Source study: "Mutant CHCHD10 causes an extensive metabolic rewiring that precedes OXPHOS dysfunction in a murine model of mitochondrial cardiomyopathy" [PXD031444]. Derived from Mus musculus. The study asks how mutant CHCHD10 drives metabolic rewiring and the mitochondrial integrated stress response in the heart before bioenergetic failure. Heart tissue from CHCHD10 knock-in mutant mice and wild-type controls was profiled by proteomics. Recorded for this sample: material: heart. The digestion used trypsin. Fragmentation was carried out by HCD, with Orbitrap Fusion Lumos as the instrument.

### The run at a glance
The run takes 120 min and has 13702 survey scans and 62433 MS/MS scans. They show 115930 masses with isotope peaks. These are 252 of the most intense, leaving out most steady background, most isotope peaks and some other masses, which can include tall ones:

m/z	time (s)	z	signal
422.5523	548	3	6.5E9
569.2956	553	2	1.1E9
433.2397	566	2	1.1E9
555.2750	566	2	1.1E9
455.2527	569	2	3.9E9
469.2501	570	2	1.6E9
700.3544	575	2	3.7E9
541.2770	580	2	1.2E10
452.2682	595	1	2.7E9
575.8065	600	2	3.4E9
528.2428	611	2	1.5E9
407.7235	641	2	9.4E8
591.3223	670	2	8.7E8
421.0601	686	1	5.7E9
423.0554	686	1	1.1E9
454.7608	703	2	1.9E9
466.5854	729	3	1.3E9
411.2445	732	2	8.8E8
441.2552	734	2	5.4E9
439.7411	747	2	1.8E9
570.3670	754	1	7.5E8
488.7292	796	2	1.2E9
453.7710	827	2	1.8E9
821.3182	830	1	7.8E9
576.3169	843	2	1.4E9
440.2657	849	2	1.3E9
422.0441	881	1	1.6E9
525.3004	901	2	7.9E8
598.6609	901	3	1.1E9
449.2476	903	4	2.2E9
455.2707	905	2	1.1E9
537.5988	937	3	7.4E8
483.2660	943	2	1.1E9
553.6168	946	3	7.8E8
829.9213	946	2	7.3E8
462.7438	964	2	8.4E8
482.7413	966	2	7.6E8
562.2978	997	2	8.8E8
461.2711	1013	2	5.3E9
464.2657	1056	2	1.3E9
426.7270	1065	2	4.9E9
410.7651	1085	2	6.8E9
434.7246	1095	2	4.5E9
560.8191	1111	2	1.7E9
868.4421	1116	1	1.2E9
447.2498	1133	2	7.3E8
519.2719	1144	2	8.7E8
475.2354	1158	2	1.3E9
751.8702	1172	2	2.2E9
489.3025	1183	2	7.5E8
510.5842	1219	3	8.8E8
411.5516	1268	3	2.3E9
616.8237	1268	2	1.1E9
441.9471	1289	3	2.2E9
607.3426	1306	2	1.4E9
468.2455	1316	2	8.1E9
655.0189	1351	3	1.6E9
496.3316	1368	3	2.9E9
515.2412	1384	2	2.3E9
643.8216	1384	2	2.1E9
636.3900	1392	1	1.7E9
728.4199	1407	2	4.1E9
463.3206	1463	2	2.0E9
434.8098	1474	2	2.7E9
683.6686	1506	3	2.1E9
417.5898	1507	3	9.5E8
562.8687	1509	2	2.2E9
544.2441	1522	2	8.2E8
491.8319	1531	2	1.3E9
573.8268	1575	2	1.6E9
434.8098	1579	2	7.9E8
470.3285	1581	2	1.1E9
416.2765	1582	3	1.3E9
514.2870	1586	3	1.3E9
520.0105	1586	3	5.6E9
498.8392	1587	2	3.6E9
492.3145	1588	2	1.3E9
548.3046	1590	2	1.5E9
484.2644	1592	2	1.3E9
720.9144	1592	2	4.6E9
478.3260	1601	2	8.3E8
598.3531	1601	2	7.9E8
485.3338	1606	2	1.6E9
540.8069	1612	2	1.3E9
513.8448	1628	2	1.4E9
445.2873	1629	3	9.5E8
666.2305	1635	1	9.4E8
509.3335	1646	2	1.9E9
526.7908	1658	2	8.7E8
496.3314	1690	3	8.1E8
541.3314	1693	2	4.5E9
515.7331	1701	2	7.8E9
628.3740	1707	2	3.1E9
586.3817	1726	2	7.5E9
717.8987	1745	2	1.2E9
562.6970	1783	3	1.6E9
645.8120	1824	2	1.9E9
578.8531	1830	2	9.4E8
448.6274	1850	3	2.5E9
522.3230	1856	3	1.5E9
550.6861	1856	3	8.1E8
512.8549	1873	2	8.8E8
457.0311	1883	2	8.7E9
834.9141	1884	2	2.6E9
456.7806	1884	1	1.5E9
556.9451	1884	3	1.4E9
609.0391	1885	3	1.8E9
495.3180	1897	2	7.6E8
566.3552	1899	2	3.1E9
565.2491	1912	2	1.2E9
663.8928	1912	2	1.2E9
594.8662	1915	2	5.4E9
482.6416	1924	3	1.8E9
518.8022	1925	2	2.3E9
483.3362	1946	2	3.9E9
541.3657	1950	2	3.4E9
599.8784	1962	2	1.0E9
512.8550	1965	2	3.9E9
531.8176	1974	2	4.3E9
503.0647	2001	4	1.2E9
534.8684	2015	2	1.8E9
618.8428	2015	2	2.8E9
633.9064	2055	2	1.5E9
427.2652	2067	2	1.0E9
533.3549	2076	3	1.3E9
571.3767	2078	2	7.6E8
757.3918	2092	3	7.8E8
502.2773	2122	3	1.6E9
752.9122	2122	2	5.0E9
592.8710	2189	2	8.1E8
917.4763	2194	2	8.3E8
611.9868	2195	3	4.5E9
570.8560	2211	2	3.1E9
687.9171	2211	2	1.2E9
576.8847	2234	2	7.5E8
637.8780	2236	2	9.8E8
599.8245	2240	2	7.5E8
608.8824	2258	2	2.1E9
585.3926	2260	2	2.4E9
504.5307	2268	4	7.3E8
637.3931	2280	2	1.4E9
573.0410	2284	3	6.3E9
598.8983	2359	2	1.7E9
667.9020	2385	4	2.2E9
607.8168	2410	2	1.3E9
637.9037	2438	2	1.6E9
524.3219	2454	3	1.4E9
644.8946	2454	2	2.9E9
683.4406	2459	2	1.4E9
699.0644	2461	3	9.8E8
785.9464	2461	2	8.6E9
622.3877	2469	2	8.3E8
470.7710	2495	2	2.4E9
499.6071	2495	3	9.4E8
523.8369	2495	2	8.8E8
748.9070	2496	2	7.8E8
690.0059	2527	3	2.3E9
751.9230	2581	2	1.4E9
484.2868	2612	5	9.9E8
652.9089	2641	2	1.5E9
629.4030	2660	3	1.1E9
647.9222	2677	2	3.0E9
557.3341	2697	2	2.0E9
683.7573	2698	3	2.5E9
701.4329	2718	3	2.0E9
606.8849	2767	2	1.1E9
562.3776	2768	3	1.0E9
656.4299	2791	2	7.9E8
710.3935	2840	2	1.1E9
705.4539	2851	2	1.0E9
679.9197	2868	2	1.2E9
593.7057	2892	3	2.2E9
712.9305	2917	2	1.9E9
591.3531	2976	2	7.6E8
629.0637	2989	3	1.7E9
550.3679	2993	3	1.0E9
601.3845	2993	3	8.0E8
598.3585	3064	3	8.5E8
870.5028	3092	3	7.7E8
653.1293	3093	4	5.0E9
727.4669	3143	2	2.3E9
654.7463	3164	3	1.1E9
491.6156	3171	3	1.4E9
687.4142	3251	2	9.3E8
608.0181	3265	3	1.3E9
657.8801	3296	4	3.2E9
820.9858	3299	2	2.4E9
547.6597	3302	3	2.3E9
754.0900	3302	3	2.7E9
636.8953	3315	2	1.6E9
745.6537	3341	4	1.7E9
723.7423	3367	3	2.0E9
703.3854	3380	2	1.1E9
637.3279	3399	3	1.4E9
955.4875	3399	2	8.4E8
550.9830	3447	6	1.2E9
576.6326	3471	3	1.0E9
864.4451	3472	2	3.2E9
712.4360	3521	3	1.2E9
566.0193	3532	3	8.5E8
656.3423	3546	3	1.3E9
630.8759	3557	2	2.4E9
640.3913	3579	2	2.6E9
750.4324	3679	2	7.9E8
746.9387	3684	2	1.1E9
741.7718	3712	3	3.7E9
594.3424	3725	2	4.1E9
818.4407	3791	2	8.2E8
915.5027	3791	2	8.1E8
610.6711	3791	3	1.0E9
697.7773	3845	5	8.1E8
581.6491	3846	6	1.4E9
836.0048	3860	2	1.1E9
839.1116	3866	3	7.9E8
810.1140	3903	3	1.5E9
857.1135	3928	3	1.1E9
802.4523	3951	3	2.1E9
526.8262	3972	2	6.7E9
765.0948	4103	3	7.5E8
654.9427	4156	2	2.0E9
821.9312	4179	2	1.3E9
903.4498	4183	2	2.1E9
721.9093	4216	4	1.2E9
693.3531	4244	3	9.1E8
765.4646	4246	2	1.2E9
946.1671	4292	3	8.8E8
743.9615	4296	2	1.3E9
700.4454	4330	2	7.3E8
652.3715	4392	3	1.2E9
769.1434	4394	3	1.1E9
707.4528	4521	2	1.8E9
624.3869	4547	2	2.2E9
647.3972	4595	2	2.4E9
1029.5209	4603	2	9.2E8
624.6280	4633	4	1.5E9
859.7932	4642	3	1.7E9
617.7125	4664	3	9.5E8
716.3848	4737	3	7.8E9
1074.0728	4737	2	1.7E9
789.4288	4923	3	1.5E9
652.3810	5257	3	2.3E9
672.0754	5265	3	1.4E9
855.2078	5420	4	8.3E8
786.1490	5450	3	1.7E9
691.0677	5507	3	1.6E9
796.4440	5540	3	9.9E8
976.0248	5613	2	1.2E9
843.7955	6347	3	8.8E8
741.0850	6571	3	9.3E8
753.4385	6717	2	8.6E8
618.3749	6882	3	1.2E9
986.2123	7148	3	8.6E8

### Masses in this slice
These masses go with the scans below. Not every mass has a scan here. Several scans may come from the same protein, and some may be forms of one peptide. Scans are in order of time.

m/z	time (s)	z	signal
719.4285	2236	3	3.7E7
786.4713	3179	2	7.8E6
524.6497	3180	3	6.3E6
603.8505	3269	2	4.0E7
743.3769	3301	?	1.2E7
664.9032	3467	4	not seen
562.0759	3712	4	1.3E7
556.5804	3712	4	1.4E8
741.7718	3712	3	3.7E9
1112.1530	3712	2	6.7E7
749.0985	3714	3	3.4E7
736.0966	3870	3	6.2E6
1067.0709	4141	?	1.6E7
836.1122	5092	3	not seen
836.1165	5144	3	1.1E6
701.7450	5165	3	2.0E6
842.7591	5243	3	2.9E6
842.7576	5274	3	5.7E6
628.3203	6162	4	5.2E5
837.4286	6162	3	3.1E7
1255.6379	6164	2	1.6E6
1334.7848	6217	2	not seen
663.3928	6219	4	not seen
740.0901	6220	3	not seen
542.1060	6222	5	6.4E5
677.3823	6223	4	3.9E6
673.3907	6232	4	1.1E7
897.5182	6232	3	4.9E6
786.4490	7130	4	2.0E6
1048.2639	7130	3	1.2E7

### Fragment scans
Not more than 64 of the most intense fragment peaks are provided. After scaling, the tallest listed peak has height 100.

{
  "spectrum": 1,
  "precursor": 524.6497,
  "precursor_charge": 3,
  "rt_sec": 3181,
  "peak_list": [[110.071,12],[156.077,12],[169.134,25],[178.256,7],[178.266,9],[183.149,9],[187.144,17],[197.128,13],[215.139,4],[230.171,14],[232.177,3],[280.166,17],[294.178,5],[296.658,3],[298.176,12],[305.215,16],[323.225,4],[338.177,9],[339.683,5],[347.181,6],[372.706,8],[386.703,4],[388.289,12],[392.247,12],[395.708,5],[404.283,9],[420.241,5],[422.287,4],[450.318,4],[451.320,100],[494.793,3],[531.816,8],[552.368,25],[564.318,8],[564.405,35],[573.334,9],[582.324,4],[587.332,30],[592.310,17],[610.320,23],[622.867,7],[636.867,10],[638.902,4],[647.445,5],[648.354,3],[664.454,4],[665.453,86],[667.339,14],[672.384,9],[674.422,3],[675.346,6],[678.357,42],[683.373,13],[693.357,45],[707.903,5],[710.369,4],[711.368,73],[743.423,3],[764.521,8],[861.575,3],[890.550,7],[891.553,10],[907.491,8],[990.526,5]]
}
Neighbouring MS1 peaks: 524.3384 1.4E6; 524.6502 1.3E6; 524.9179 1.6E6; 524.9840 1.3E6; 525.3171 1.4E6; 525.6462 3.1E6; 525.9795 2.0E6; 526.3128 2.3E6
Fragment ions: 169.13 [internal PV-CO], 187.14 [internal TL-CO], 197.13 [internal PV], 215.14 [internal TL], 280.17 [internal TPV-H2O], 298.18 [internal TPV], 305.22 [tag ion], 392.25 [b1], 422.29 [y5-H2O++], 451.32 [y1], 564.41 [y2], 582.32 [a3], 592.31 [b3-H2O], 610.32 [b3], 647.45 [y3-H2O], 665.45 [y3], 683.37 [a4], 693.36 [b4-H2O], 711.37 [b4], 764.52 [y4], 861.58 [y5], 907.49 [b6], 990.53 [b7-H2O]
Possible sequences: {"[+304.2071]-SMSTPVTLK[+304.2071]": 0.99}
From: Acyl-coenzyme A thioesterase 9, mitochondrial (Acot9, Q9R0X4) (or a close relative)

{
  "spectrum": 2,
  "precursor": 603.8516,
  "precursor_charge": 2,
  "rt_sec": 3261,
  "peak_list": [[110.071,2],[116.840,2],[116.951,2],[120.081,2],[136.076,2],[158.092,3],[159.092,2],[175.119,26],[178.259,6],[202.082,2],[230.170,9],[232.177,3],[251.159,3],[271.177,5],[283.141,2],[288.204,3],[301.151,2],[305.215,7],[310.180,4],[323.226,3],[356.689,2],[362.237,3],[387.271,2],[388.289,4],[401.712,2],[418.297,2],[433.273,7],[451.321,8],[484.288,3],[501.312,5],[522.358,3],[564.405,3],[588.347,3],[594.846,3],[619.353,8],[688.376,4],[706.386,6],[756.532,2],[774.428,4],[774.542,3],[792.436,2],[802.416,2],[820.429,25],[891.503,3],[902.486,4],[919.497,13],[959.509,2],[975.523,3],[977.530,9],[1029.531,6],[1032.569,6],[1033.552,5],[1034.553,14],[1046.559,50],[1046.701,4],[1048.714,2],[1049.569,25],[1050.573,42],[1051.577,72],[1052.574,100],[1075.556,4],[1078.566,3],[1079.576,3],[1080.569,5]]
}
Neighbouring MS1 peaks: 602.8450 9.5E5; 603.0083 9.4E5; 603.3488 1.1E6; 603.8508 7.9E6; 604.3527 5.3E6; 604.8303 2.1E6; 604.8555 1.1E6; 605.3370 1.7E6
Fragment ions: 158.09 [y1-NH3], 159.09 [W immonium], 175.12 [y1], 251.16 [y4++], 271.18 [y2-NH3], 283.14 [internal SNV-H2O], 288.20 [y2], 301.15 [internal SNV], 305.22 [tag ion], 362.24 [b1], 387.27 [y3], 433.27 [b2], 484.29 [y4-NH3], 501.31 [y4], 588.35 [y5], 594.85 [p-H2O++], 619.35 [b3], 688.38 [b4-H2O], 706.39 [b4], 774.43 [y6], 792.44 [a5], 802.42 [b5-H2O], 820.43 [b5], 891.50 [a6], 919.50 [b6]
Possible sequences: {"[+304.2071]-GAWSNVLR": 0.99}
From: ADP/ATP translocase 1 (Slc25a4, P48962) (or a close relative)

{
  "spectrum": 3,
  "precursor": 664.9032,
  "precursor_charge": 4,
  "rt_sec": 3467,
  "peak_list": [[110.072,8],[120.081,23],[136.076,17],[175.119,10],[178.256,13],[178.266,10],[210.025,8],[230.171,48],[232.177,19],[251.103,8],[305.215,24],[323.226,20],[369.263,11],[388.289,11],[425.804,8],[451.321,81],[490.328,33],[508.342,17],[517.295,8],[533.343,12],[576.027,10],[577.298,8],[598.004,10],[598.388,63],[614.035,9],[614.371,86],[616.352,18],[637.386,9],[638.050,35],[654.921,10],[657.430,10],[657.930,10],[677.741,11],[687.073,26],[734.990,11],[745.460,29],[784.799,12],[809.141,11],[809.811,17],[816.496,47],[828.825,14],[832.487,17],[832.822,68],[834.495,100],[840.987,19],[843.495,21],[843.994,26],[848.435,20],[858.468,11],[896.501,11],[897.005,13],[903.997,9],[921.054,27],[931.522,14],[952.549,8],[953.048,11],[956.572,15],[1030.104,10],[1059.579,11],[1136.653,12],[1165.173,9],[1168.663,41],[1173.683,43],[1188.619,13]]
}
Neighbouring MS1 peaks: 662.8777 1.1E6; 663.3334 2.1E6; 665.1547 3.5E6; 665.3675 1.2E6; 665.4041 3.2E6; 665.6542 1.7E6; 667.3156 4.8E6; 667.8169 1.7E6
Fragment ions: 120.08 [F immonium], 305.22 [tag ion], 369.26 [b1++], 425.80 [b2++], 451.32 [y1], 490.33 [b5+++], 533.34 [b6+++], 576.03 [b8+++], 598.39 [y2], 614.37 [b9+++], 638.05 [b10+++], 687.07 [b11+++], 734.99 [b5++], 745.46 [y3], 816.50 [y4], 904.00 [y11++], 921.05 [b9++], 931.52 [y5], 956.57 [b10++], 1030.10 [b11++], 1059.58 [y7], 1188.62 [y8]
Possible sequences: {"[+304.2071]-K[+304.2071]IAK[+304.2071]DEGAN[+0.9840]AFFK[+304.2071]": 0.99}
From: ADP/ATP translocase 1 (Slc25a4, P48962)

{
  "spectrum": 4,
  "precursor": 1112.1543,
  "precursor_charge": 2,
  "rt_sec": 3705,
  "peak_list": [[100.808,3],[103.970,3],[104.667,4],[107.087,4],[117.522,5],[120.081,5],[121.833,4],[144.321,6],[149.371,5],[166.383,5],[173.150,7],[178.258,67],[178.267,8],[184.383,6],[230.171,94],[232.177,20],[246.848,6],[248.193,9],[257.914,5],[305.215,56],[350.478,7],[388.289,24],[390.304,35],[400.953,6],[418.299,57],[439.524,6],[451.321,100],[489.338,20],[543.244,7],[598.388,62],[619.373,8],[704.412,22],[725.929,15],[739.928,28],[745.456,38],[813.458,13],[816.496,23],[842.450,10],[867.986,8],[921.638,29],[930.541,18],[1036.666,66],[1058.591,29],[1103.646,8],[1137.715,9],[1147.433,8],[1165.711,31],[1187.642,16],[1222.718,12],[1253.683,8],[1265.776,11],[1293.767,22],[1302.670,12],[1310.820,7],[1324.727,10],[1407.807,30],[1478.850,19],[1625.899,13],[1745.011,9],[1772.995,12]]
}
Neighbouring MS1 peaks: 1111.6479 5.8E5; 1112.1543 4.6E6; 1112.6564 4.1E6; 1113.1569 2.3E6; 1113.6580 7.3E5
Against scan 3, the neutral mass is about 433.29 Da lighter. Recurring here: that scan's y1, y2, y3 and y4. Shifted by that mass, divided by the ion's charge: that scan's b9++ to 704.41 (b8++ here), b10++ to 739.93 (b9++ here), b11++ to 813.46 (b10++ here).
Fragment ions: 120.08 [F immonium], 305.22 [tag ion], 390.30 [a1], 418.30 [b1], 451.32 [y1], 489.34 [b2], 598.39 [y2], 619.37 [internal AK[+304.2071]D], 704.41 [b8++], 739.93 [b9++], 745.46 [y3], 813.46 [b10++], 816.50 [y4], 867.99 [y10++], 921.64 [b3], 930.54 [y5], 1036.67 [b4], 1058.59 [y7], 1103.65 [p-NH3++], 1137.72 [a5], 1165.71 [b5], 1187.64 [y8], 1222.72 [b6], 1265.78 [a7], 1293.77 [b7], 1302.67 [y9], 1407.81 [b8], 1478.85 [b9], 1625.90 [b10], 1773.00 [b11]
Possible sequences: {"[+304.2071]-IAK[+304.2071]DEGANAFFK[+304.2071]": 0.99}
From: ADP/ATP translocase 1 (Slc25a4, P48962)

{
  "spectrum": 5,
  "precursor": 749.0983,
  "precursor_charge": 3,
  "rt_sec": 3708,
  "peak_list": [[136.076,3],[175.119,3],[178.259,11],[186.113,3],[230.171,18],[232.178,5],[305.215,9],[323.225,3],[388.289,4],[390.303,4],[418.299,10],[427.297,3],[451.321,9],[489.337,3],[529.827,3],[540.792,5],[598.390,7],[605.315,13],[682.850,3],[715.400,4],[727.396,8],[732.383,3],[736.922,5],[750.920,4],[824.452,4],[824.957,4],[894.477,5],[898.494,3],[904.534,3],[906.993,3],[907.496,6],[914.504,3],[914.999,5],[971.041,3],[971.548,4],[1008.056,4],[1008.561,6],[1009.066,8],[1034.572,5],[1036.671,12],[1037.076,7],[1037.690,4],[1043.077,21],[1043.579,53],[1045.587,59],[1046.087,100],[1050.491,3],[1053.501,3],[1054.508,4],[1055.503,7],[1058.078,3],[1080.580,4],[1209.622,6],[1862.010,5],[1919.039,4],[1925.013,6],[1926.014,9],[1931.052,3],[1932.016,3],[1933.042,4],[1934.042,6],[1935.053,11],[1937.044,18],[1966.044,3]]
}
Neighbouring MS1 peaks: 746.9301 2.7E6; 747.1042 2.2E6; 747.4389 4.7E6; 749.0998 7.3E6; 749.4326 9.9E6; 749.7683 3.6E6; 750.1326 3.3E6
Fragment ions: none made
Possible sequences: none found

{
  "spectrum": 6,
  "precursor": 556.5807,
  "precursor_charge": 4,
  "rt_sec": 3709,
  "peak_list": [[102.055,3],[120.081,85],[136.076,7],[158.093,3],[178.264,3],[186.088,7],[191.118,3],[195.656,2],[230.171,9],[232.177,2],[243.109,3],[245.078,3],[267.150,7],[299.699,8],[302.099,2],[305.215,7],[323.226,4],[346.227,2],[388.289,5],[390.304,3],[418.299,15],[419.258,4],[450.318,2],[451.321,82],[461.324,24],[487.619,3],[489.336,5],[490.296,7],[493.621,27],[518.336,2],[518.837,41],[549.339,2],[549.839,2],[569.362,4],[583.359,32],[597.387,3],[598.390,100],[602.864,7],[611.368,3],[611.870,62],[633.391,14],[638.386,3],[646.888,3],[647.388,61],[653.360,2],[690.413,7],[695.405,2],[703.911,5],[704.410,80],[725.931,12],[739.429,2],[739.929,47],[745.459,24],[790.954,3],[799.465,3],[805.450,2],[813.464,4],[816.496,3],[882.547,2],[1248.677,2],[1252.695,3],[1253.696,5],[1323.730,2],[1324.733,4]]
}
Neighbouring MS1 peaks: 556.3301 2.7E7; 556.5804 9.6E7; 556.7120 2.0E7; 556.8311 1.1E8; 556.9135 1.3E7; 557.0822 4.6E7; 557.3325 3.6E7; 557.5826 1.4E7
The same neutral mass as scan 4, in a different charge state and at about the same time. The peaks in common include that scan's b2, b8++, b9++, b10++, y1, y2, y3 and y4.
Fragment ions: 102.06 [E immonium], 120.08 [F immonium], 158.09 [internal AN-CO], 186.09 [internal AN], 243.11 [internal GAN], 245.08 [internal DE], 299.70 [y2++], 302.10 [internal DEG], 305.22 [tag ion], 390.30 [a1], 418.30 [b1], 451.32 [y1], 461.32 [b3++], 489.34 [b2], 518.84 [b4++], 583.36 [b5++], 598.39 [y2], 602.86 [b6-H2O++], 611.87 [b6++], 638.39 [b7-H2O++], 647.39 [b7++], 695.41 [b8-H2O++], 704.41 [b8++], 739.93 [b9++], 745.46 [y3], 799.47 [y4-NH3], 813.46 [b10++], 816.50 [y4]
Possible sequences: {"[+304.2071]-IAK[+304.2071]DEGANAFFK[+304.2071]": 0.99}
From: ADP/ATP translocase 1 (Slc25a4, P48962)

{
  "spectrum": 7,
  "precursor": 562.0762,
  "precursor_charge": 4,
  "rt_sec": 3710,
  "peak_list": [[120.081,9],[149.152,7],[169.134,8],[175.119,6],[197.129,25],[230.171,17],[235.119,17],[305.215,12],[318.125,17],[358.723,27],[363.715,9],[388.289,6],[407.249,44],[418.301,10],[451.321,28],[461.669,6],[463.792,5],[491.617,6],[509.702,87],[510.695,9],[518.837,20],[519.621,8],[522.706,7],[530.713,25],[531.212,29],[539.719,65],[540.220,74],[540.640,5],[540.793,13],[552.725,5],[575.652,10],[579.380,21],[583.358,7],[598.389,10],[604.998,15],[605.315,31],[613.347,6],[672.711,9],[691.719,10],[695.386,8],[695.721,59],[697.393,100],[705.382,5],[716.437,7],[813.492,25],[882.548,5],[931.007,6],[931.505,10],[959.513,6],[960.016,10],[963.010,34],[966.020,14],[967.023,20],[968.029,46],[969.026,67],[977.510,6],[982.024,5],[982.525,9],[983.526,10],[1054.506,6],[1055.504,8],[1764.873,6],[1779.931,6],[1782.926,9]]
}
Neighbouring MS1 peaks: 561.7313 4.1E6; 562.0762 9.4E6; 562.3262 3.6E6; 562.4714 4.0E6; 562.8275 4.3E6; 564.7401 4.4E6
Fragment ions: none made
Possible sequences: no reliable match

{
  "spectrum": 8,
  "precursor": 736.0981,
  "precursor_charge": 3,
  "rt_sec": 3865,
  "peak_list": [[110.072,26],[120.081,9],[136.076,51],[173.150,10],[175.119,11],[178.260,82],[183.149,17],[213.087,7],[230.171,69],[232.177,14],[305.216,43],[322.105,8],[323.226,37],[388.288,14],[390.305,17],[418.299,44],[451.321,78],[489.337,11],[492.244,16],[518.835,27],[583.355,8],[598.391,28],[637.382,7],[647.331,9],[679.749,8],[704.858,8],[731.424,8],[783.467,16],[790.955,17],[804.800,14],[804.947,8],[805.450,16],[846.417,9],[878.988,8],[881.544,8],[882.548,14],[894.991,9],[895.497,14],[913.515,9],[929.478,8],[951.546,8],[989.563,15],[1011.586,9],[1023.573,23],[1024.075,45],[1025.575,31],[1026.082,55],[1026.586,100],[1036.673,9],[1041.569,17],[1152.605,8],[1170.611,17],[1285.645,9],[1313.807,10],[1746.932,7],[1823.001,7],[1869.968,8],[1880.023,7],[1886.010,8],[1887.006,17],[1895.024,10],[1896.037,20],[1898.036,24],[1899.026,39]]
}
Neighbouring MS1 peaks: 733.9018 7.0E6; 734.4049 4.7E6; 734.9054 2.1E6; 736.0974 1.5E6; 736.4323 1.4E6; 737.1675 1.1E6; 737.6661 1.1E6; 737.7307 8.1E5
Relative to scan 6, this peptide measures about 17.02 Da lighter. Shared peaks include scan 6's b1, b2, b4++, b5++, y1 and y2. Shifted by that mass, divided by the ion's charge: that scan's b9++ to 731.42, b10++ to 804.95.
Fragment ions: 120.08 [F immonium], 305.22 [tag ion], 390.31 [a1], 418.30 [b1], 451.32 [y1], 489.34 [b2], 518.84 [b4++], 583.36 [b5++], 598.39 [y2], 731.42 [b9++], 804.95 [b10++], 805.45 [b10++ isotope], 894.99 [y11++], 895.50 [y11++ isotope], 913.52 [y5], 1036.67 [b4], 1041.57 [y7], 1152.61 [y8-H2O], 1170.61 [y8], 1285.65 [y9]
Possible sequences: {"[+304.2071]-IAK[+304.2071]DEGAN[-17.0265]AFFK[+304.2071]": 0.70}
From: ADP/ATP translocase 1 (Slc25a4, P48962), if the peptide is right

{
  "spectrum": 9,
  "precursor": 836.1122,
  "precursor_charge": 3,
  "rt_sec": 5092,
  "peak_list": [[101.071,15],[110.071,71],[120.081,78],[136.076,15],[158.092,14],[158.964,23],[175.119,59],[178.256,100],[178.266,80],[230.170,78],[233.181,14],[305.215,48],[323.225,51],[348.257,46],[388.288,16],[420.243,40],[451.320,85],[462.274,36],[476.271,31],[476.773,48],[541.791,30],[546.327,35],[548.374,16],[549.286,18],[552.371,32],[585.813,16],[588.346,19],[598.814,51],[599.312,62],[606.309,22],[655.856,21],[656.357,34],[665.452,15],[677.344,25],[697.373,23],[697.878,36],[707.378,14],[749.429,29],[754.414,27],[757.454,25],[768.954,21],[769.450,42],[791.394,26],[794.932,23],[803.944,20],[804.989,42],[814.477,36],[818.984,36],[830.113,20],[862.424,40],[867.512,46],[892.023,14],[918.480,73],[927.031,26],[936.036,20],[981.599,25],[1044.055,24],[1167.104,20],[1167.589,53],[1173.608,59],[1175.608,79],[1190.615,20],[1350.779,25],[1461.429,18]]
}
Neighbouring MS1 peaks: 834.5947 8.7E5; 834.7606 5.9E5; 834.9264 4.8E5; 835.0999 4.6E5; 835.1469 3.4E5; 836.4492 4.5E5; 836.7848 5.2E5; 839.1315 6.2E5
Fragment ions: 120.08 [F immonium], 158.09 [y1-NH3], 175.12 [y1], 305.22 [tag ion], 420.24 [b1], 549.29 [b2], 588.35 [y5], 606.31 [b3], 677.34 [b4], 749.43 [y10++], 791.39 [b5], 794.93 [b9++], 830.11 [p-H2O+++], 862.42 [b6], 918.48 [y8], 1044.06 [y16++], 1350.78 [y9]
Possible sequences: {"[+304.2071]-DEGANAFFK[+304.2071]GAW[+15.9949]SNVLR": 0.40}
From: ADP/ATP translocase 1 (Slc25a4, P48962), if the peptide is right

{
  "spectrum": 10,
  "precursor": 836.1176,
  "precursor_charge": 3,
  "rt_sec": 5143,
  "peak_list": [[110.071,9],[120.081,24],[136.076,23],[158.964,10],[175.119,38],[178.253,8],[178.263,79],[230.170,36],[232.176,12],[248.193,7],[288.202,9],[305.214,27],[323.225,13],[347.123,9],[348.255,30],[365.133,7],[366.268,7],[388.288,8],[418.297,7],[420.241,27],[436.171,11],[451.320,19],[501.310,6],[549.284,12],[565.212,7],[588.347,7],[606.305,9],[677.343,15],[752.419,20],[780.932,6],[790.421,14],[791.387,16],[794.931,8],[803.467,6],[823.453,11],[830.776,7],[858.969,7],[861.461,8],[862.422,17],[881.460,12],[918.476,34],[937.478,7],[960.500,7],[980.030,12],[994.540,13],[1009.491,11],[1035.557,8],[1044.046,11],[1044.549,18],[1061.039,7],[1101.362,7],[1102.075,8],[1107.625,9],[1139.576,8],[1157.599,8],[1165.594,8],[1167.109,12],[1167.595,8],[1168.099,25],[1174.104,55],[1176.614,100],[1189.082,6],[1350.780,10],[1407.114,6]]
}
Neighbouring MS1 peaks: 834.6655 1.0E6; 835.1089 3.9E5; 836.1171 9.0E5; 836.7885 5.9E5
Compared with scan 2, the neutral mass is about 1299.64 Da heavier. The peaks in common include scan 2's y1, y2, y4 and y5.
Fragment ions: 120.08 [F immonium], 175.12 [y1], 288.20 [y2], 305.21 [tag ion], 420.24 [b1], 501.31 [y4], 549.28 [b2], 588.35 [y5], 606.31 [b3], 677.34 [b4], 790.42 [y6], 791.39 [b5], 794.93 [b9++], 823.45 [b10++], 858.97 [b11++], 861.46 [y7], 862.42 [b6], 918.48 [y8], 1009.49 [b7], 1044.05 [y16++], 1044.55 [y16++ isotope], 1157.60 [b16-H2O++], 1350.78 [y9]
Possible sequences: {"[+304.2071]-DEGANAFFK[+304.2071]GAW[+15.9949]SNVLR": 0.90}
From: ADP/ATP translocase 1 (Slc25a4, P48962)

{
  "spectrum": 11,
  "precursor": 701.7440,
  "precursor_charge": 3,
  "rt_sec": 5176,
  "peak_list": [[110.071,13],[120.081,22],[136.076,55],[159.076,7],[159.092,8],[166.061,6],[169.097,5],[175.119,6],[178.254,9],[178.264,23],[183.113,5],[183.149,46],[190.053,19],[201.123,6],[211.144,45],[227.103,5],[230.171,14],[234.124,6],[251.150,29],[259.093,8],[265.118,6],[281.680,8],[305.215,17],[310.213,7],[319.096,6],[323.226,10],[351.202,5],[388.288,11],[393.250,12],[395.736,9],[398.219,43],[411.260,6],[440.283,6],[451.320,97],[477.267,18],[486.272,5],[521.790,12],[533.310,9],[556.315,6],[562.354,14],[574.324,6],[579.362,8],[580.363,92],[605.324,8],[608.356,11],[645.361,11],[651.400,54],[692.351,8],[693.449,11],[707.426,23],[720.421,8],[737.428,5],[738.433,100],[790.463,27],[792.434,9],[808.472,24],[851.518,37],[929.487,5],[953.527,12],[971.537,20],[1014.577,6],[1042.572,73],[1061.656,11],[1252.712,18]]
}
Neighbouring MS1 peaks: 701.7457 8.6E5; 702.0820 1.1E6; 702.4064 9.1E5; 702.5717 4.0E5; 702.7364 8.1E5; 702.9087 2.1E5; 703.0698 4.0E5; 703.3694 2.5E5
Fragment ions: none made
Possible sequences: not identified

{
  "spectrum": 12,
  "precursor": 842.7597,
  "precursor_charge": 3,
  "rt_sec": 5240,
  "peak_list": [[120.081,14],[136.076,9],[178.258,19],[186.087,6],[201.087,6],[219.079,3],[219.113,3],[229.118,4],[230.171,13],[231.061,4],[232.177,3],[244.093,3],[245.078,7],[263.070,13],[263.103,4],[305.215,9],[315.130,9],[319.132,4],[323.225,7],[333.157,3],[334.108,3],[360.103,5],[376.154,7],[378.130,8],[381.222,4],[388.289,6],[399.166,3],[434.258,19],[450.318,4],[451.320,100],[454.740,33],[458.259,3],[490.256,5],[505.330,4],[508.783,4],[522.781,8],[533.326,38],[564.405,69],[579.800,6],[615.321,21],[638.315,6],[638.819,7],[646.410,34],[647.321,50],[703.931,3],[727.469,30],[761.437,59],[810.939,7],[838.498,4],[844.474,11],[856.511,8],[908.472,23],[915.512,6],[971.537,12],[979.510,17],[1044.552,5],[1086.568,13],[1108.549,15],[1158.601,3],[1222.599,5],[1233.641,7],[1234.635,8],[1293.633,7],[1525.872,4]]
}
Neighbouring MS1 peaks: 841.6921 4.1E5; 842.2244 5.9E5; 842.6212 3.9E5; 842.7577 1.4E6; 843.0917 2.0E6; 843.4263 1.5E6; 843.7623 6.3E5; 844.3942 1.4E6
Fragment ions: 120.08 [F immonium], 136.08 [Y immonium], 186.09 [internal NA], 201.09 [internal AE], 219.08 [internal M[+15.9949]A], 219.11 [internal AF], 229.12 [internal LD], 231.06 [internal DD], 244.09 [internal EN], 245.08 [internal DE], 263.07 [internal DM[+15.9949]], 263.10 [internal FD], 305.22 [tag ion], 315.13 [internal AEN], 333.16 [internal NAF], 334.11 [internal DM[+15.9949]A], 360.10 [internal DDE], 376.15 [internal LDM[+15.9949]], 378.13 [internal FDD], 434.26 [b1], 451.32 [y1], 505.33 [a2], 533.33 [b2], 564.41 [y2], 646.41 [b3], 727.47 [y3], 761.44 [b4], 838.50 [y4-H2O], 844.47 [b5-CH4SO], 856.51 [y4], 908.47 [b5], 915.51 [b6-CH4SO], 971.54 [y5], 979.51 [b6], 1044.55 [b7-CH4SO], 1086.57 [y6], 1108.55 [b7], 1158.60 [b8-CH4SO], 1222.60 [b8], 1233.64 [y7], 1234.64 [y7 isotope], 1293.63 [b9]
Possible sequences: {"[+304.2071]-EVLDM[+15.9949]AENAFDDEYLK[+304.2071]": 0.99}
From: Ecto-ADP-ribosyltransferase 3 (Art3, Q8R2G4)

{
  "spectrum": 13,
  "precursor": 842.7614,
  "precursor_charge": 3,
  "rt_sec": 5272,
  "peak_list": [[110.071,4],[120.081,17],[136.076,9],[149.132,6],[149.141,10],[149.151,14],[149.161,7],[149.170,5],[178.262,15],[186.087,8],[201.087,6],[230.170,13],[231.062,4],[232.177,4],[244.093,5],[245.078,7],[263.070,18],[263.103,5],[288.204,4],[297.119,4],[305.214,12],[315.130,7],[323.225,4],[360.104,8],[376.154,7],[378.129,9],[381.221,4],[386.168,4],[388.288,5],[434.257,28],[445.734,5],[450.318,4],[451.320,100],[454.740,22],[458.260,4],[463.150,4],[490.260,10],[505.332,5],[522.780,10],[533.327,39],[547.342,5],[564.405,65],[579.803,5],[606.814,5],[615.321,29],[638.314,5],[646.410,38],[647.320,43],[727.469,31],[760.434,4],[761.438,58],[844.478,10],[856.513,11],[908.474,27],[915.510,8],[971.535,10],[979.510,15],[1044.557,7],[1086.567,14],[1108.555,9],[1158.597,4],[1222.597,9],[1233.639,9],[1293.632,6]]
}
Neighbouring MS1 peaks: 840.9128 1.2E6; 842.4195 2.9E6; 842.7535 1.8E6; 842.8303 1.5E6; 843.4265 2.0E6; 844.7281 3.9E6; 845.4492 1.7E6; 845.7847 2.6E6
Same precursor as scan 12. The peaks in common include that scan's b9, y1, y2, y3, y4, y5, y6 and y7.
Fragment ions: 120.08 [F immonium], 136.08 [Y immonium], 186.09 [internal NA], 201.09 [internal AE], 231.06 [internal DD], 244.09 [internal EN], 245.08 [internal DE], 263.07 [internal DM[+15.9949]], 263.10 [internal FD], 297.12 [internal AEN-H2O], 305.21 [tag ion], 315.13 [internal AEN], 360.10 [internal DDE], 376.15 [internal LDM[+15.9949]], 378.13 [internal FDD], 386.17 [internal AENA], 434.26 [b1], 451.32 [y1], 463.15 [internal DM[+15.9949]AE], 505.33 [a2], 533.33 [b2], 564.41 [y2], 646.41 [b3], 727.47 [y3], 761.44 [b4], 844.48 [b5-CH4SO], 856.51 [y4], 908.47 [b5], 915.51 [b6-CH4SO], 971.54 [y5], 979.51 [b6], 1044.56 [b7-CH4SO], 1086.57 [y6], 1108.56 [b7], 1158.60 [b8-CH4SO], 1222.60 [b8], 1233.64 [y7], 1293.63 [b9]
Possible sequences: {"[+304.2071]-EVLDM[+15.9949]AENAFDDEYLK[+304.2071]": 0.99}
From: Ecto-ADP-ribosyltransferase 3 (Art3, Q8R2G4)

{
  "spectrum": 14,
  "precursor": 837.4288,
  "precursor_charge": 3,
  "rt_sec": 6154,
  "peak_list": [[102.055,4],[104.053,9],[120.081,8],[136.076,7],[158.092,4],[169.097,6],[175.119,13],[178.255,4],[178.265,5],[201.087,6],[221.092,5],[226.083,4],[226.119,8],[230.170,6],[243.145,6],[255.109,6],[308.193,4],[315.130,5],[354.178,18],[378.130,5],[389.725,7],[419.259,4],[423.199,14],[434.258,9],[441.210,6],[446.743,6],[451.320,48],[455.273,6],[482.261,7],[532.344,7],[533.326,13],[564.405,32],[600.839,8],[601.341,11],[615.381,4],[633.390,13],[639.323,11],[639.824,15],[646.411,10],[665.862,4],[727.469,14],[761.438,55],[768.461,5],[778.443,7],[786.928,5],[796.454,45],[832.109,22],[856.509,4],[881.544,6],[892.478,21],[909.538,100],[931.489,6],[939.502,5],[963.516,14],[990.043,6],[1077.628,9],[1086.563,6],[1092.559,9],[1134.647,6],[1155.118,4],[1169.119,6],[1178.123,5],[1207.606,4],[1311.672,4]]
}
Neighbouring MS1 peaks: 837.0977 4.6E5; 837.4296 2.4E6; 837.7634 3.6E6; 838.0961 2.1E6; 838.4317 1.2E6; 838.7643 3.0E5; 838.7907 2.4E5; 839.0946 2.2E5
Against scan 12, this peptide measures about 15.99 Da lighter. Shared peaks include scan 12's b2, b3, b4, y1, y2, y3, y4 and y6. Shifted by that mass: scan 12's b5 to 892.48, b6 to 963.52, b7 to 1092.56.
Fragment ions: 102.06 [E immonium], 104.05 [M immonium], 120.08 [F immonium], 136.08 [Y immonium], 315.13 [internal AEN], 378.13 [internal FDD], 434.26 [b1], 451.32 [y1], 533.33 [b2], 564.41 [y2], 646.41 [b3], 727.47 [y3], 761.44 [b4], 856.51 [y4], 892.48 [b5], 963.52 [b6], 1086.56 [y6], 1092.56 [b7]
Possible sequences: {"[+304.2071]-EVLDMAENAFDDEYLK[+304.2071]": 0.99}
From: Ecto-ADP-ribosyltransferase 3 (Art3, Q8R2G4)

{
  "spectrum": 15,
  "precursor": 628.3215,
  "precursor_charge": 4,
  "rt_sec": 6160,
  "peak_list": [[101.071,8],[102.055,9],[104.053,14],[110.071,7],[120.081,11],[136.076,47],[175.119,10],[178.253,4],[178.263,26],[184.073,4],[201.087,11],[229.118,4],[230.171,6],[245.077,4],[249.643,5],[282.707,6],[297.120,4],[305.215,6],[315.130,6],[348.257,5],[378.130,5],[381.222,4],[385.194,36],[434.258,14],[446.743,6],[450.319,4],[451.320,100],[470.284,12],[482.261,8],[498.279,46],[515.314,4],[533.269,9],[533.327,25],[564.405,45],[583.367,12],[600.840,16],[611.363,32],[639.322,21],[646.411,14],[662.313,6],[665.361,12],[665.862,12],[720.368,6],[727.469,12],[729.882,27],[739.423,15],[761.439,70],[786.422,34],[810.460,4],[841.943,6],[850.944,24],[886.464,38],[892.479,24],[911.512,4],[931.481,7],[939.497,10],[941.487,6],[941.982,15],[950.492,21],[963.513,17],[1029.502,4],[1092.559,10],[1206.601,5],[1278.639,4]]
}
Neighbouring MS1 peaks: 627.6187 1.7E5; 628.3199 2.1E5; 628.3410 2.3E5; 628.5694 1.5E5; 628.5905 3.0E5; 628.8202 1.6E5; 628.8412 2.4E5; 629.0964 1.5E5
Same neutral mass as scan 14, in a different charge state and at about the same time. Shared peaks include scan 14's b3, b4, b5, b6, b7, y1, y2 and y3.
Fragment ions: 102.06 [E immonium], 104.05 [M immonium], 120.08 [F immonium], 136.08 [Y immonium], 201.09 [internal AE], 229.12 [internal LD], 245.08 [internal DE], 282.71 [y2++], 297.12 [internal AEN-H2O], 305.22 [tag ion], 315.13 [internal AEN], 378.13 [internal FDD], 434.26 [b1], 451.32 [y1], 515.31 [b2-H2O], 533.33 [b2], 564.41 [y2], 646.41 [b3], 727.47 [y3], 761.44 [b4], 892.48 [b5], 963.51 [b6], 1092.56 [b7], 1206.60 [b8]
Possible sequences: {"[+304.2071]-EVLDMAENAFDDEYLK[+304.2071]": 0.99}
From: Ecto-ADP-ribosyltransferase 3 (Art3, Q8R2G4)

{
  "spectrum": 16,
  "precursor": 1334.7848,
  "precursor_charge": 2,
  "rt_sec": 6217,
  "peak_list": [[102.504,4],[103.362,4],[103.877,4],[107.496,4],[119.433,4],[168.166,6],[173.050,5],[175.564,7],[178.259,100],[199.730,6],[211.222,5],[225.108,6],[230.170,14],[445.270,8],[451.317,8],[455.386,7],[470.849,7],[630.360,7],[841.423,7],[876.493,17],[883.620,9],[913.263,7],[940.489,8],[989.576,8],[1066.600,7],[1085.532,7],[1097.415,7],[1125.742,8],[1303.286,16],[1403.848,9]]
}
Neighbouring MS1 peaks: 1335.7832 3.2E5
Fragment ions: 445.27 [b2-CH4SO], 451.32 [y1], 841.42 [b6], 876.49 [b7-CH4SO], 883.62 [y2], 940.49 [b7], 989.58 [b8-CH4SO], 1125.74 [y4], 1403.85 [y6]
Possible sequences: {"[+304.2071]-GM[+15.9949]GGAFVLVLYDEIK[+304.2071]K[+304.2071]": 0.90}
From: ADP/ATP translocase 1 (Slc25a4, P48962) (or a close relative)

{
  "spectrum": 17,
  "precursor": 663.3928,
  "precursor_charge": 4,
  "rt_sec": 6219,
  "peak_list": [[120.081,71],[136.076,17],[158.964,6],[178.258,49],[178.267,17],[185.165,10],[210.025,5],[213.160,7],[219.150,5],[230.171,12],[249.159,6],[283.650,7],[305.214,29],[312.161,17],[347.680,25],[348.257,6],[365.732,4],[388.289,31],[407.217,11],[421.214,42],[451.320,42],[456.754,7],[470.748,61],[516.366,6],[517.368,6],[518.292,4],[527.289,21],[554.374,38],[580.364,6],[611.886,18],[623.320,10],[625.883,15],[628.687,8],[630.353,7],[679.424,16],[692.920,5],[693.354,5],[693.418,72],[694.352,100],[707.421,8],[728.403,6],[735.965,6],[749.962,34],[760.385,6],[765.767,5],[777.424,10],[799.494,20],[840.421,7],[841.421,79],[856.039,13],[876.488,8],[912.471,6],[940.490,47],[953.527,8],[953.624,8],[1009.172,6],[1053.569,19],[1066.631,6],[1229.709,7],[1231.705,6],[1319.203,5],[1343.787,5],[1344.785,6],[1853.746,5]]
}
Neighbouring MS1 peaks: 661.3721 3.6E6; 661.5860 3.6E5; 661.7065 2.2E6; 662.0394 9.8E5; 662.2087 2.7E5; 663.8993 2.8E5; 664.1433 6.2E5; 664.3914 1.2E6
Relative to scan 16, the neutral mass is about 18.01 Da lighter. Shared peaks include that scan's b6, b7 and y1.
Fragment ions: 120.08 [F immonium], 136.08 [Y immonium], 185.17 [internal VL-CO], 213.16 [internal VL], 305.21 [tag ion], 451.32 [y1], 554.37 [y4++], 611.89 [y5++], 623.32 [b4], 630.35 [b5-CH4SO], 693.42 [y6++], 694.35 [b5], 749.96 [y7++], 777.42 [b6-CH4SO], 799.49 [y8++], 841.42 [b6], 856.04 [y9++], 876.49 [b7-CH4SO], 940.49 [b7], 1053.57 [b8]
Possible sequences: {"[+304.2071]-GM[+15.9949]GGAFVLVLYDE[-18.0106]IK[+304.2071]K[+304.2071]": 0.80, "[+304.2071]-GM[+15.9949]GGAFVLVLYD[-18.0106]EIK[+304.2071]K[+304.2071]": 0.05}
Too few site-determining ions to place the modification firmly.
From: ADP/ATP translocase 1 (Slc25a4, P48962) (or a close relative)

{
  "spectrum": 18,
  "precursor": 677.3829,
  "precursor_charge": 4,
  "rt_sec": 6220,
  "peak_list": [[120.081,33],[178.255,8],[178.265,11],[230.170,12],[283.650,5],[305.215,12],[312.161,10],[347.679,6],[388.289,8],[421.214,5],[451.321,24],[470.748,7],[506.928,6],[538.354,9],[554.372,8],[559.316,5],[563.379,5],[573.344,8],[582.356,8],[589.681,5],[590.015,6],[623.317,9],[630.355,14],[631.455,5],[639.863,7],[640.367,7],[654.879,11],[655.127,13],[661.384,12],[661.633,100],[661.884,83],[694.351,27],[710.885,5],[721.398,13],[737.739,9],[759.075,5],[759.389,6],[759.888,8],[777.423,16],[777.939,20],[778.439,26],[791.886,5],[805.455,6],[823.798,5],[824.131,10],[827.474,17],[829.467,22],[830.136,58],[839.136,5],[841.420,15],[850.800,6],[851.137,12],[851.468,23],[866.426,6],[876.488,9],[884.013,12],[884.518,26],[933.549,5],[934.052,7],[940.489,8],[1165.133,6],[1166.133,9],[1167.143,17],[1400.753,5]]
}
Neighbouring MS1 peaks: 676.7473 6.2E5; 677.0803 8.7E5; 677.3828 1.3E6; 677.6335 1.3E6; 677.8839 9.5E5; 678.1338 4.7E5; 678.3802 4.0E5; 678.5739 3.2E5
Compared with scan 16, this peptide measures about 37.95 Da heavier. The peaks in common include that scan's b6, b7 and y1.
Fragment ions: 120.08 [F immonium], 305.22 [tag ion], 451.32 [y1], 554.37 [y4-H2O++], 559.32 [b4-CH4SO], 563.38 [y4++], 589.68 [y9+++], 590.02 [y9+++ isotope], 623.32 [b4], 630.36 [b5-CH4SO], 639.86 [y5++], 640.37 [y5++ isotope], 661.38 [p-CH4SO++++], 694.35 [b5], 721.40 [y6++], 777.42 [b6-CH4SO], 777.94 [y7++], 778.44 [y7++ isotope], 827.47 [y8++], 841.42 [b6], 876.49 [b7-CH4SO], 884.01 [y9++], 933.55 [y10++], 934.05 [y10++ isotope], 940.49 [b7]
Possible sequences: {"[+304.2071]-GM[+15.9949]GGAFVLVLYDEIK[+304.2071]K[+304.2071] plus a calcium ion in place of two protons (+37.947 Da), site not determined": 0.90}
From: ADP/ATP translocase 1 (Slc25a4, P48962) (or a close relative)

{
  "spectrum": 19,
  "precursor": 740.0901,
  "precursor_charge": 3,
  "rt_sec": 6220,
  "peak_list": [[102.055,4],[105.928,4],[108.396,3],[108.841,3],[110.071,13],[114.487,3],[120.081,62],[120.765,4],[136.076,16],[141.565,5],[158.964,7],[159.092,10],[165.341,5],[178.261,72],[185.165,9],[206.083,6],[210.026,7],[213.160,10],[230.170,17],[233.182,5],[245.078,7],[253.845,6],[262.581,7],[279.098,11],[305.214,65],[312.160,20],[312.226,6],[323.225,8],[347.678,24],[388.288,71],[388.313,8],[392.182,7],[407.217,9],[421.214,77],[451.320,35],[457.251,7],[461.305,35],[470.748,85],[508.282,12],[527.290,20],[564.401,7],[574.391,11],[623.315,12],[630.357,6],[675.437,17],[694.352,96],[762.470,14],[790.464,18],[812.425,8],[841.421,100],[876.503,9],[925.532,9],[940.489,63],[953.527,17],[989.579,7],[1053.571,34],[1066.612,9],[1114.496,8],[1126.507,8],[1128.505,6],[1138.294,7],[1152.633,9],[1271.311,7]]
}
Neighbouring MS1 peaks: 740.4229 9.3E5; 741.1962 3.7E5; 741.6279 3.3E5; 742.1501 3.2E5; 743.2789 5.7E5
Against scan 16, the neutral mass is about 450.31 Da lighter. Recurring here: that scan's b6, b7 and y1. Shifted by that mass: scan 16's y4 to 675.44 (y3 here), y6 to 953.53 (y5 here).
Fragment ions: 120.08 [F immonium], 136.08 [Y immonium], 305.21 [tag ion], 312.23 [internal VLV], 392.18 [internal LYD], 451.32 [y1], 564.40 [y2], 623.32 [b4], 630.36 [b5-CH4SO], 675.44 [y3], 694.35 [b5], 790.46 [y4], 841.42 [b6], 940.49 [b7], 953.53 [y5], 989.58 [b8-CH4SO], 1053.57 [b8], 1066.61 [y6], 1152.63 [b9]
Possible sequences: {"[+304.2071]-GM[+15.9949]GGAFVLVLYDE[-18.0106]IK[+304.2071]": 0.75, "[+304.2071]-GM[+15.9949]GGAFVLVLYD[-18.0106]EIK[+304.2071]": 0.10}
Too few site-determining ions to place the modification firmly.
From: ADP/ATP translocase 1 (Slc25a4, P48962) (or a close relative)

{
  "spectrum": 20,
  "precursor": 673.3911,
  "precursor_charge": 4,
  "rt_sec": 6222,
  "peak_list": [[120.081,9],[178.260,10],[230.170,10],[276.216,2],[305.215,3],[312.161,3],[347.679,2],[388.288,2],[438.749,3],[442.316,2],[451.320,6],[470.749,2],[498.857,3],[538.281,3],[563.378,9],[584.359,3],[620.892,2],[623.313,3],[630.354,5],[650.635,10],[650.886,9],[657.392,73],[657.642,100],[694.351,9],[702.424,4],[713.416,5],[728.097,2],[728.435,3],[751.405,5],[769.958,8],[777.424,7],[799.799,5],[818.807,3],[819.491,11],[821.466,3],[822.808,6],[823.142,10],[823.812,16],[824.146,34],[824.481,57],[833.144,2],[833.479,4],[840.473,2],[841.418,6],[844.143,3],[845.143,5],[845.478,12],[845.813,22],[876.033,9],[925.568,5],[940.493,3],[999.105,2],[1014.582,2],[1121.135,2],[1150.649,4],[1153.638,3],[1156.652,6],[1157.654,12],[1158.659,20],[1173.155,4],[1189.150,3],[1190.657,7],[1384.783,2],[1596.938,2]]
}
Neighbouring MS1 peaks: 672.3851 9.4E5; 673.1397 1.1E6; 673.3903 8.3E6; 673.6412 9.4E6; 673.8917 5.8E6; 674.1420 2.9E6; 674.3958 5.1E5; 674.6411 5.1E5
Against scan 16, this peptide measures about 21.98 Da heavier. The peaks in common include that scan's b6, b7 and y1.
Fragment ions: 120.08 [F immonium], 305.22 [tag ion], 442.32 [y2++], 451.32 [y1], 498.86 [y3++], 563.38 [y4++], 584.36 [y9+++], 623.31 [b4], 630.35 [b5-CH4SO], 657.39 [p-CH4SO++++], 657.64 [p-CH4SO++++ isotope], 694.35 [b5], 713.42 [y6++], 728.10 [y14+++], 728.44 [y14+++ isotope], 769.96 [y7++], 777.42 [b6-CH4SO], 819.49 [y8++], 841.42 [b6], 876.03 [y9++], 925.57 [y10++], 940.49 [b7], 999.11 [y11++], 1156.65 [y15-NH3++]
Possible sequences: {"[+304.2071]-GM[+15.9949]GGAFVLVLYDEIK[+304.2071]K[+304.2071] + a sodium ion in place of a proton (+21.982 Da) (site open)": 0.90}
From: ADP/ATP translocase 1 (Slc25a4, P48962) (or a close relative)

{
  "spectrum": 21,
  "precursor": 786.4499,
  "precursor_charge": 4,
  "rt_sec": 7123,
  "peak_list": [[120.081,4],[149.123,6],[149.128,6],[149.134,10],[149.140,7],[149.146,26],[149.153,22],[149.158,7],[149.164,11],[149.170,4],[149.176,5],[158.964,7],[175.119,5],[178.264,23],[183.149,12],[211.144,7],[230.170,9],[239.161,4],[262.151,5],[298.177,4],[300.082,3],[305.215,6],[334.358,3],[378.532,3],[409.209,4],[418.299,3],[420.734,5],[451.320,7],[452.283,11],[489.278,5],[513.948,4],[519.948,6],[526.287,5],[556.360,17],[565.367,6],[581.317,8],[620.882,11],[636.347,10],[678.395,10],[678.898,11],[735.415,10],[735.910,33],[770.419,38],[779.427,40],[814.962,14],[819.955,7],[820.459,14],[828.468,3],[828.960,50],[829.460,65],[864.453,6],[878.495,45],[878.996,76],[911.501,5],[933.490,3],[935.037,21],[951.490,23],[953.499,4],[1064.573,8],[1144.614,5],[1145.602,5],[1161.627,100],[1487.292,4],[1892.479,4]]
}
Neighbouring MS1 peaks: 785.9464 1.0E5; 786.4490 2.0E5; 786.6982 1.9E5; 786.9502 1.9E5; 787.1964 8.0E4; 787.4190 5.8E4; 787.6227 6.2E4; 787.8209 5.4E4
Fragment ions: 120.08 [F immonium], 175.12 [y1], 183.15 [internal IP-CO], 211.14 [internal IP], 262.15 [y2], 298.18 [internal PLS], 305.22 [tag ion], 452.28 [b1], 489.28 [y4], 526.29 [internal PLSEV], 556.36 [b4++], 565.37 [b2], 581.32 [y10++], 620.88 [b5++], 636.35 [y5], 678.40 [b6++], 678.90 [b6++ isotope], 735.42 [y6], 735.91 [b7++], 770.42 [b8-H2O++], 779.43 [b8++], 819.96 [b9-H2O++], 820.46 [b9-H2O++ isotope], 828.47 [y15-NH3++], 828.96 [b9++], 829.46 [b9++ isotope], 864.45 [y7], 878.50 [b10++], 879.00 [b10++ isotope], 935.04 [b11++], 951.49 [y8], 1064.57 [y9], 1161.63 [y10]
Possible sequences: {"[+304.2071]-FLNK[+304.2071]EDDSVVLIPLSEVFQVSR": 0.99}
From: Ecto-ADP-ribosyltransferase 3 (Art3, Q8R2G4)

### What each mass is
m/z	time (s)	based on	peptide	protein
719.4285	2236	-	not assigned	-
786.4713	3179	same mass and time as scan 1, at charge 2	[+304.2071]-SMSTPVTLK[+304.2071]	Acot9 (or a close relative)
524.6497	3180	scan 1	[+304.2071]-SMSTPVTLK[+304.2071]	Acot9 (or a close relative)
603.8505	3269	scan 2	[+304.2071]-GAWSNVLR	Slc25a4 (or a close relative)
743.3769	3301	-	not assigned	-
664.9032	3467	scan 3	[+304.2071]-K[+304.2071]IAK[+304.2071]DEGAN[+0.9840]AFFK[+304.2071]	Slc25a4
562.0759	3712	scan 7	not assigned	-
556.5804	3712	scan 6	[+304.2071]-IAK[+304.2071]DEGANAFFK[+304.2071]	Slc25a4
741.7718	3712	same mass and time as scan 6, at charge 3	[+304.2071]-IAK[+304.2071]DEGANAFFK[+304.2071]	Slc25a4
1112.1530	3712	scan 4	[+304.2071]-IAK[+304.2071]DEGANAFFK[+304.2071]	Slc25a4
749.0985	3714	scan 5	not assigned	-
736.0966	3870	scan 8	[+304.2071]-IAK[+304.2071]DEGAN[-17.0265]AFFK[+304.2071] (uncertain)	Slc25a4, if the peptide is right
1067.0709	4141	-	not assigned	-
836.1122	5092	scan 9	[+304.2071]-DEGANAFFK[+304.2071]GAW[+15.9949]SNVLR (only a guess)	Slc25a4, if the peptide is right
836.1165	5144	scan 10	[+304.2071]-DEGANAFFK[+304.2071]GAW[+15.9949]SNVLR	Slc25a4
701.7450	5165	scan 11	not assigned	-
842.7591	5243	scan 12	[+304.2071]-EVLDM[+15.9949]AENAFDDEYLK[+304.2071]	Art3
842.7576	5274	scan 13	[+304.2071]-EVLDM[+15.9949]AENAFDDEYLK[+304.2071]	Art3
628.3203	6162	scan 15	[+304.2071]-EVLDMAENAFDDEYLK[+304.2071]	Art3
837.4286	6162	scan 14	[+304.2071]-EVLDMAENAFDDEYLK[+304.2071]	Art3
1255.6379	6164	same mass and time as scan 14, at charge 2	[+304.2071]-EVLDMAENAFDDEYLK[+304.2071]	Art3
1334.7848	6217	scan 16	[+304.2071]-GM[+15.9949]GGAFVLVLYDEIK[+304.2071]K[+304.2071]	Slc25a4 (or a close relative)
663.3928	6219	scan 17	[+304.2071]-GM[+15.9949]GGAFVLVLYDE[-18.0106]IK[+304.2071]K[+304.2071] (site uncertain)	Slc25a4 (or a close relative)
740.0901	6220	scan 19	[+304.2071]-GM[+15.9949]GGAFVLVLYDE[-18.0106]IK[+304.2071] (site uncertain)	Slc25a4 (or a close relative)
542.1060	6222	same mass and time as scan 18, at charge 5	[+304.2071]-GM[+15.9949]GGAFVLVLYDEIK[+304.2071]K[+304.2071] plus a calcium ion in place of two protons (+37.947 Da), site not determined	Slc25a4 (or a close relative)
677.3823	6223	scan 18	[+304.2071]-GM[+15.9949]GGAFVLVLYDEIK[+304.2071]K[+304.2071] plus a calcium ion in place of two protons (+37.947 Da), site not determined	Slc25a4 (or a close relative)
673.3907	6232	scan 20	[+304.2071]-GM[+15.9949]GGAFVLVLYDEIK[+304.2071]K[+304.2071] with a sodium ion in place of a proton (+21.982 Da) (unlocalised)	Slc25a4 (or a close relative)
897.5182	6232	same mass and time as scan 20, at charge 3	[+304.2071]-GM[+15.9949]GGAFVLVLYDEIK[+304.2071]K[+304.2071] and a sodium ion in place of a proton (+21.982 Da), position not fixed by the fragments	Slc25a4 (or a close relative)
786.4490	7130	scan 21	[+304.2071]-FLNK[+304.2071]EDDSVVLIPLSEVFQVSR	Art3
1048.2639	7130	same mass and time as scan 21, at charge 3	[+304.2071]-FLNK[+304.2071]EDDSVVLIPLSEVFQVSR	Art3

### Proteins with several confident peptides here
- Scans 2, 3, 4, 6, 10, 16, 17, 18, 19 and 20: 6 peptides of ADP/ATP translocase 1 (Slc25a4, P48962). These scans cover residues 260-296 of its 298 residues. 3 of the peptides could also come from a close relative. Scans 8 and 9 may belong here too.
- Scans 12, 13, 14, 15 and 21: 2 peptides of Ecto-ADP-ribosyltransferase 3 (Art3, Q8R2G4). These scans cover residues 27-42 and 213-234 of its 371 residues.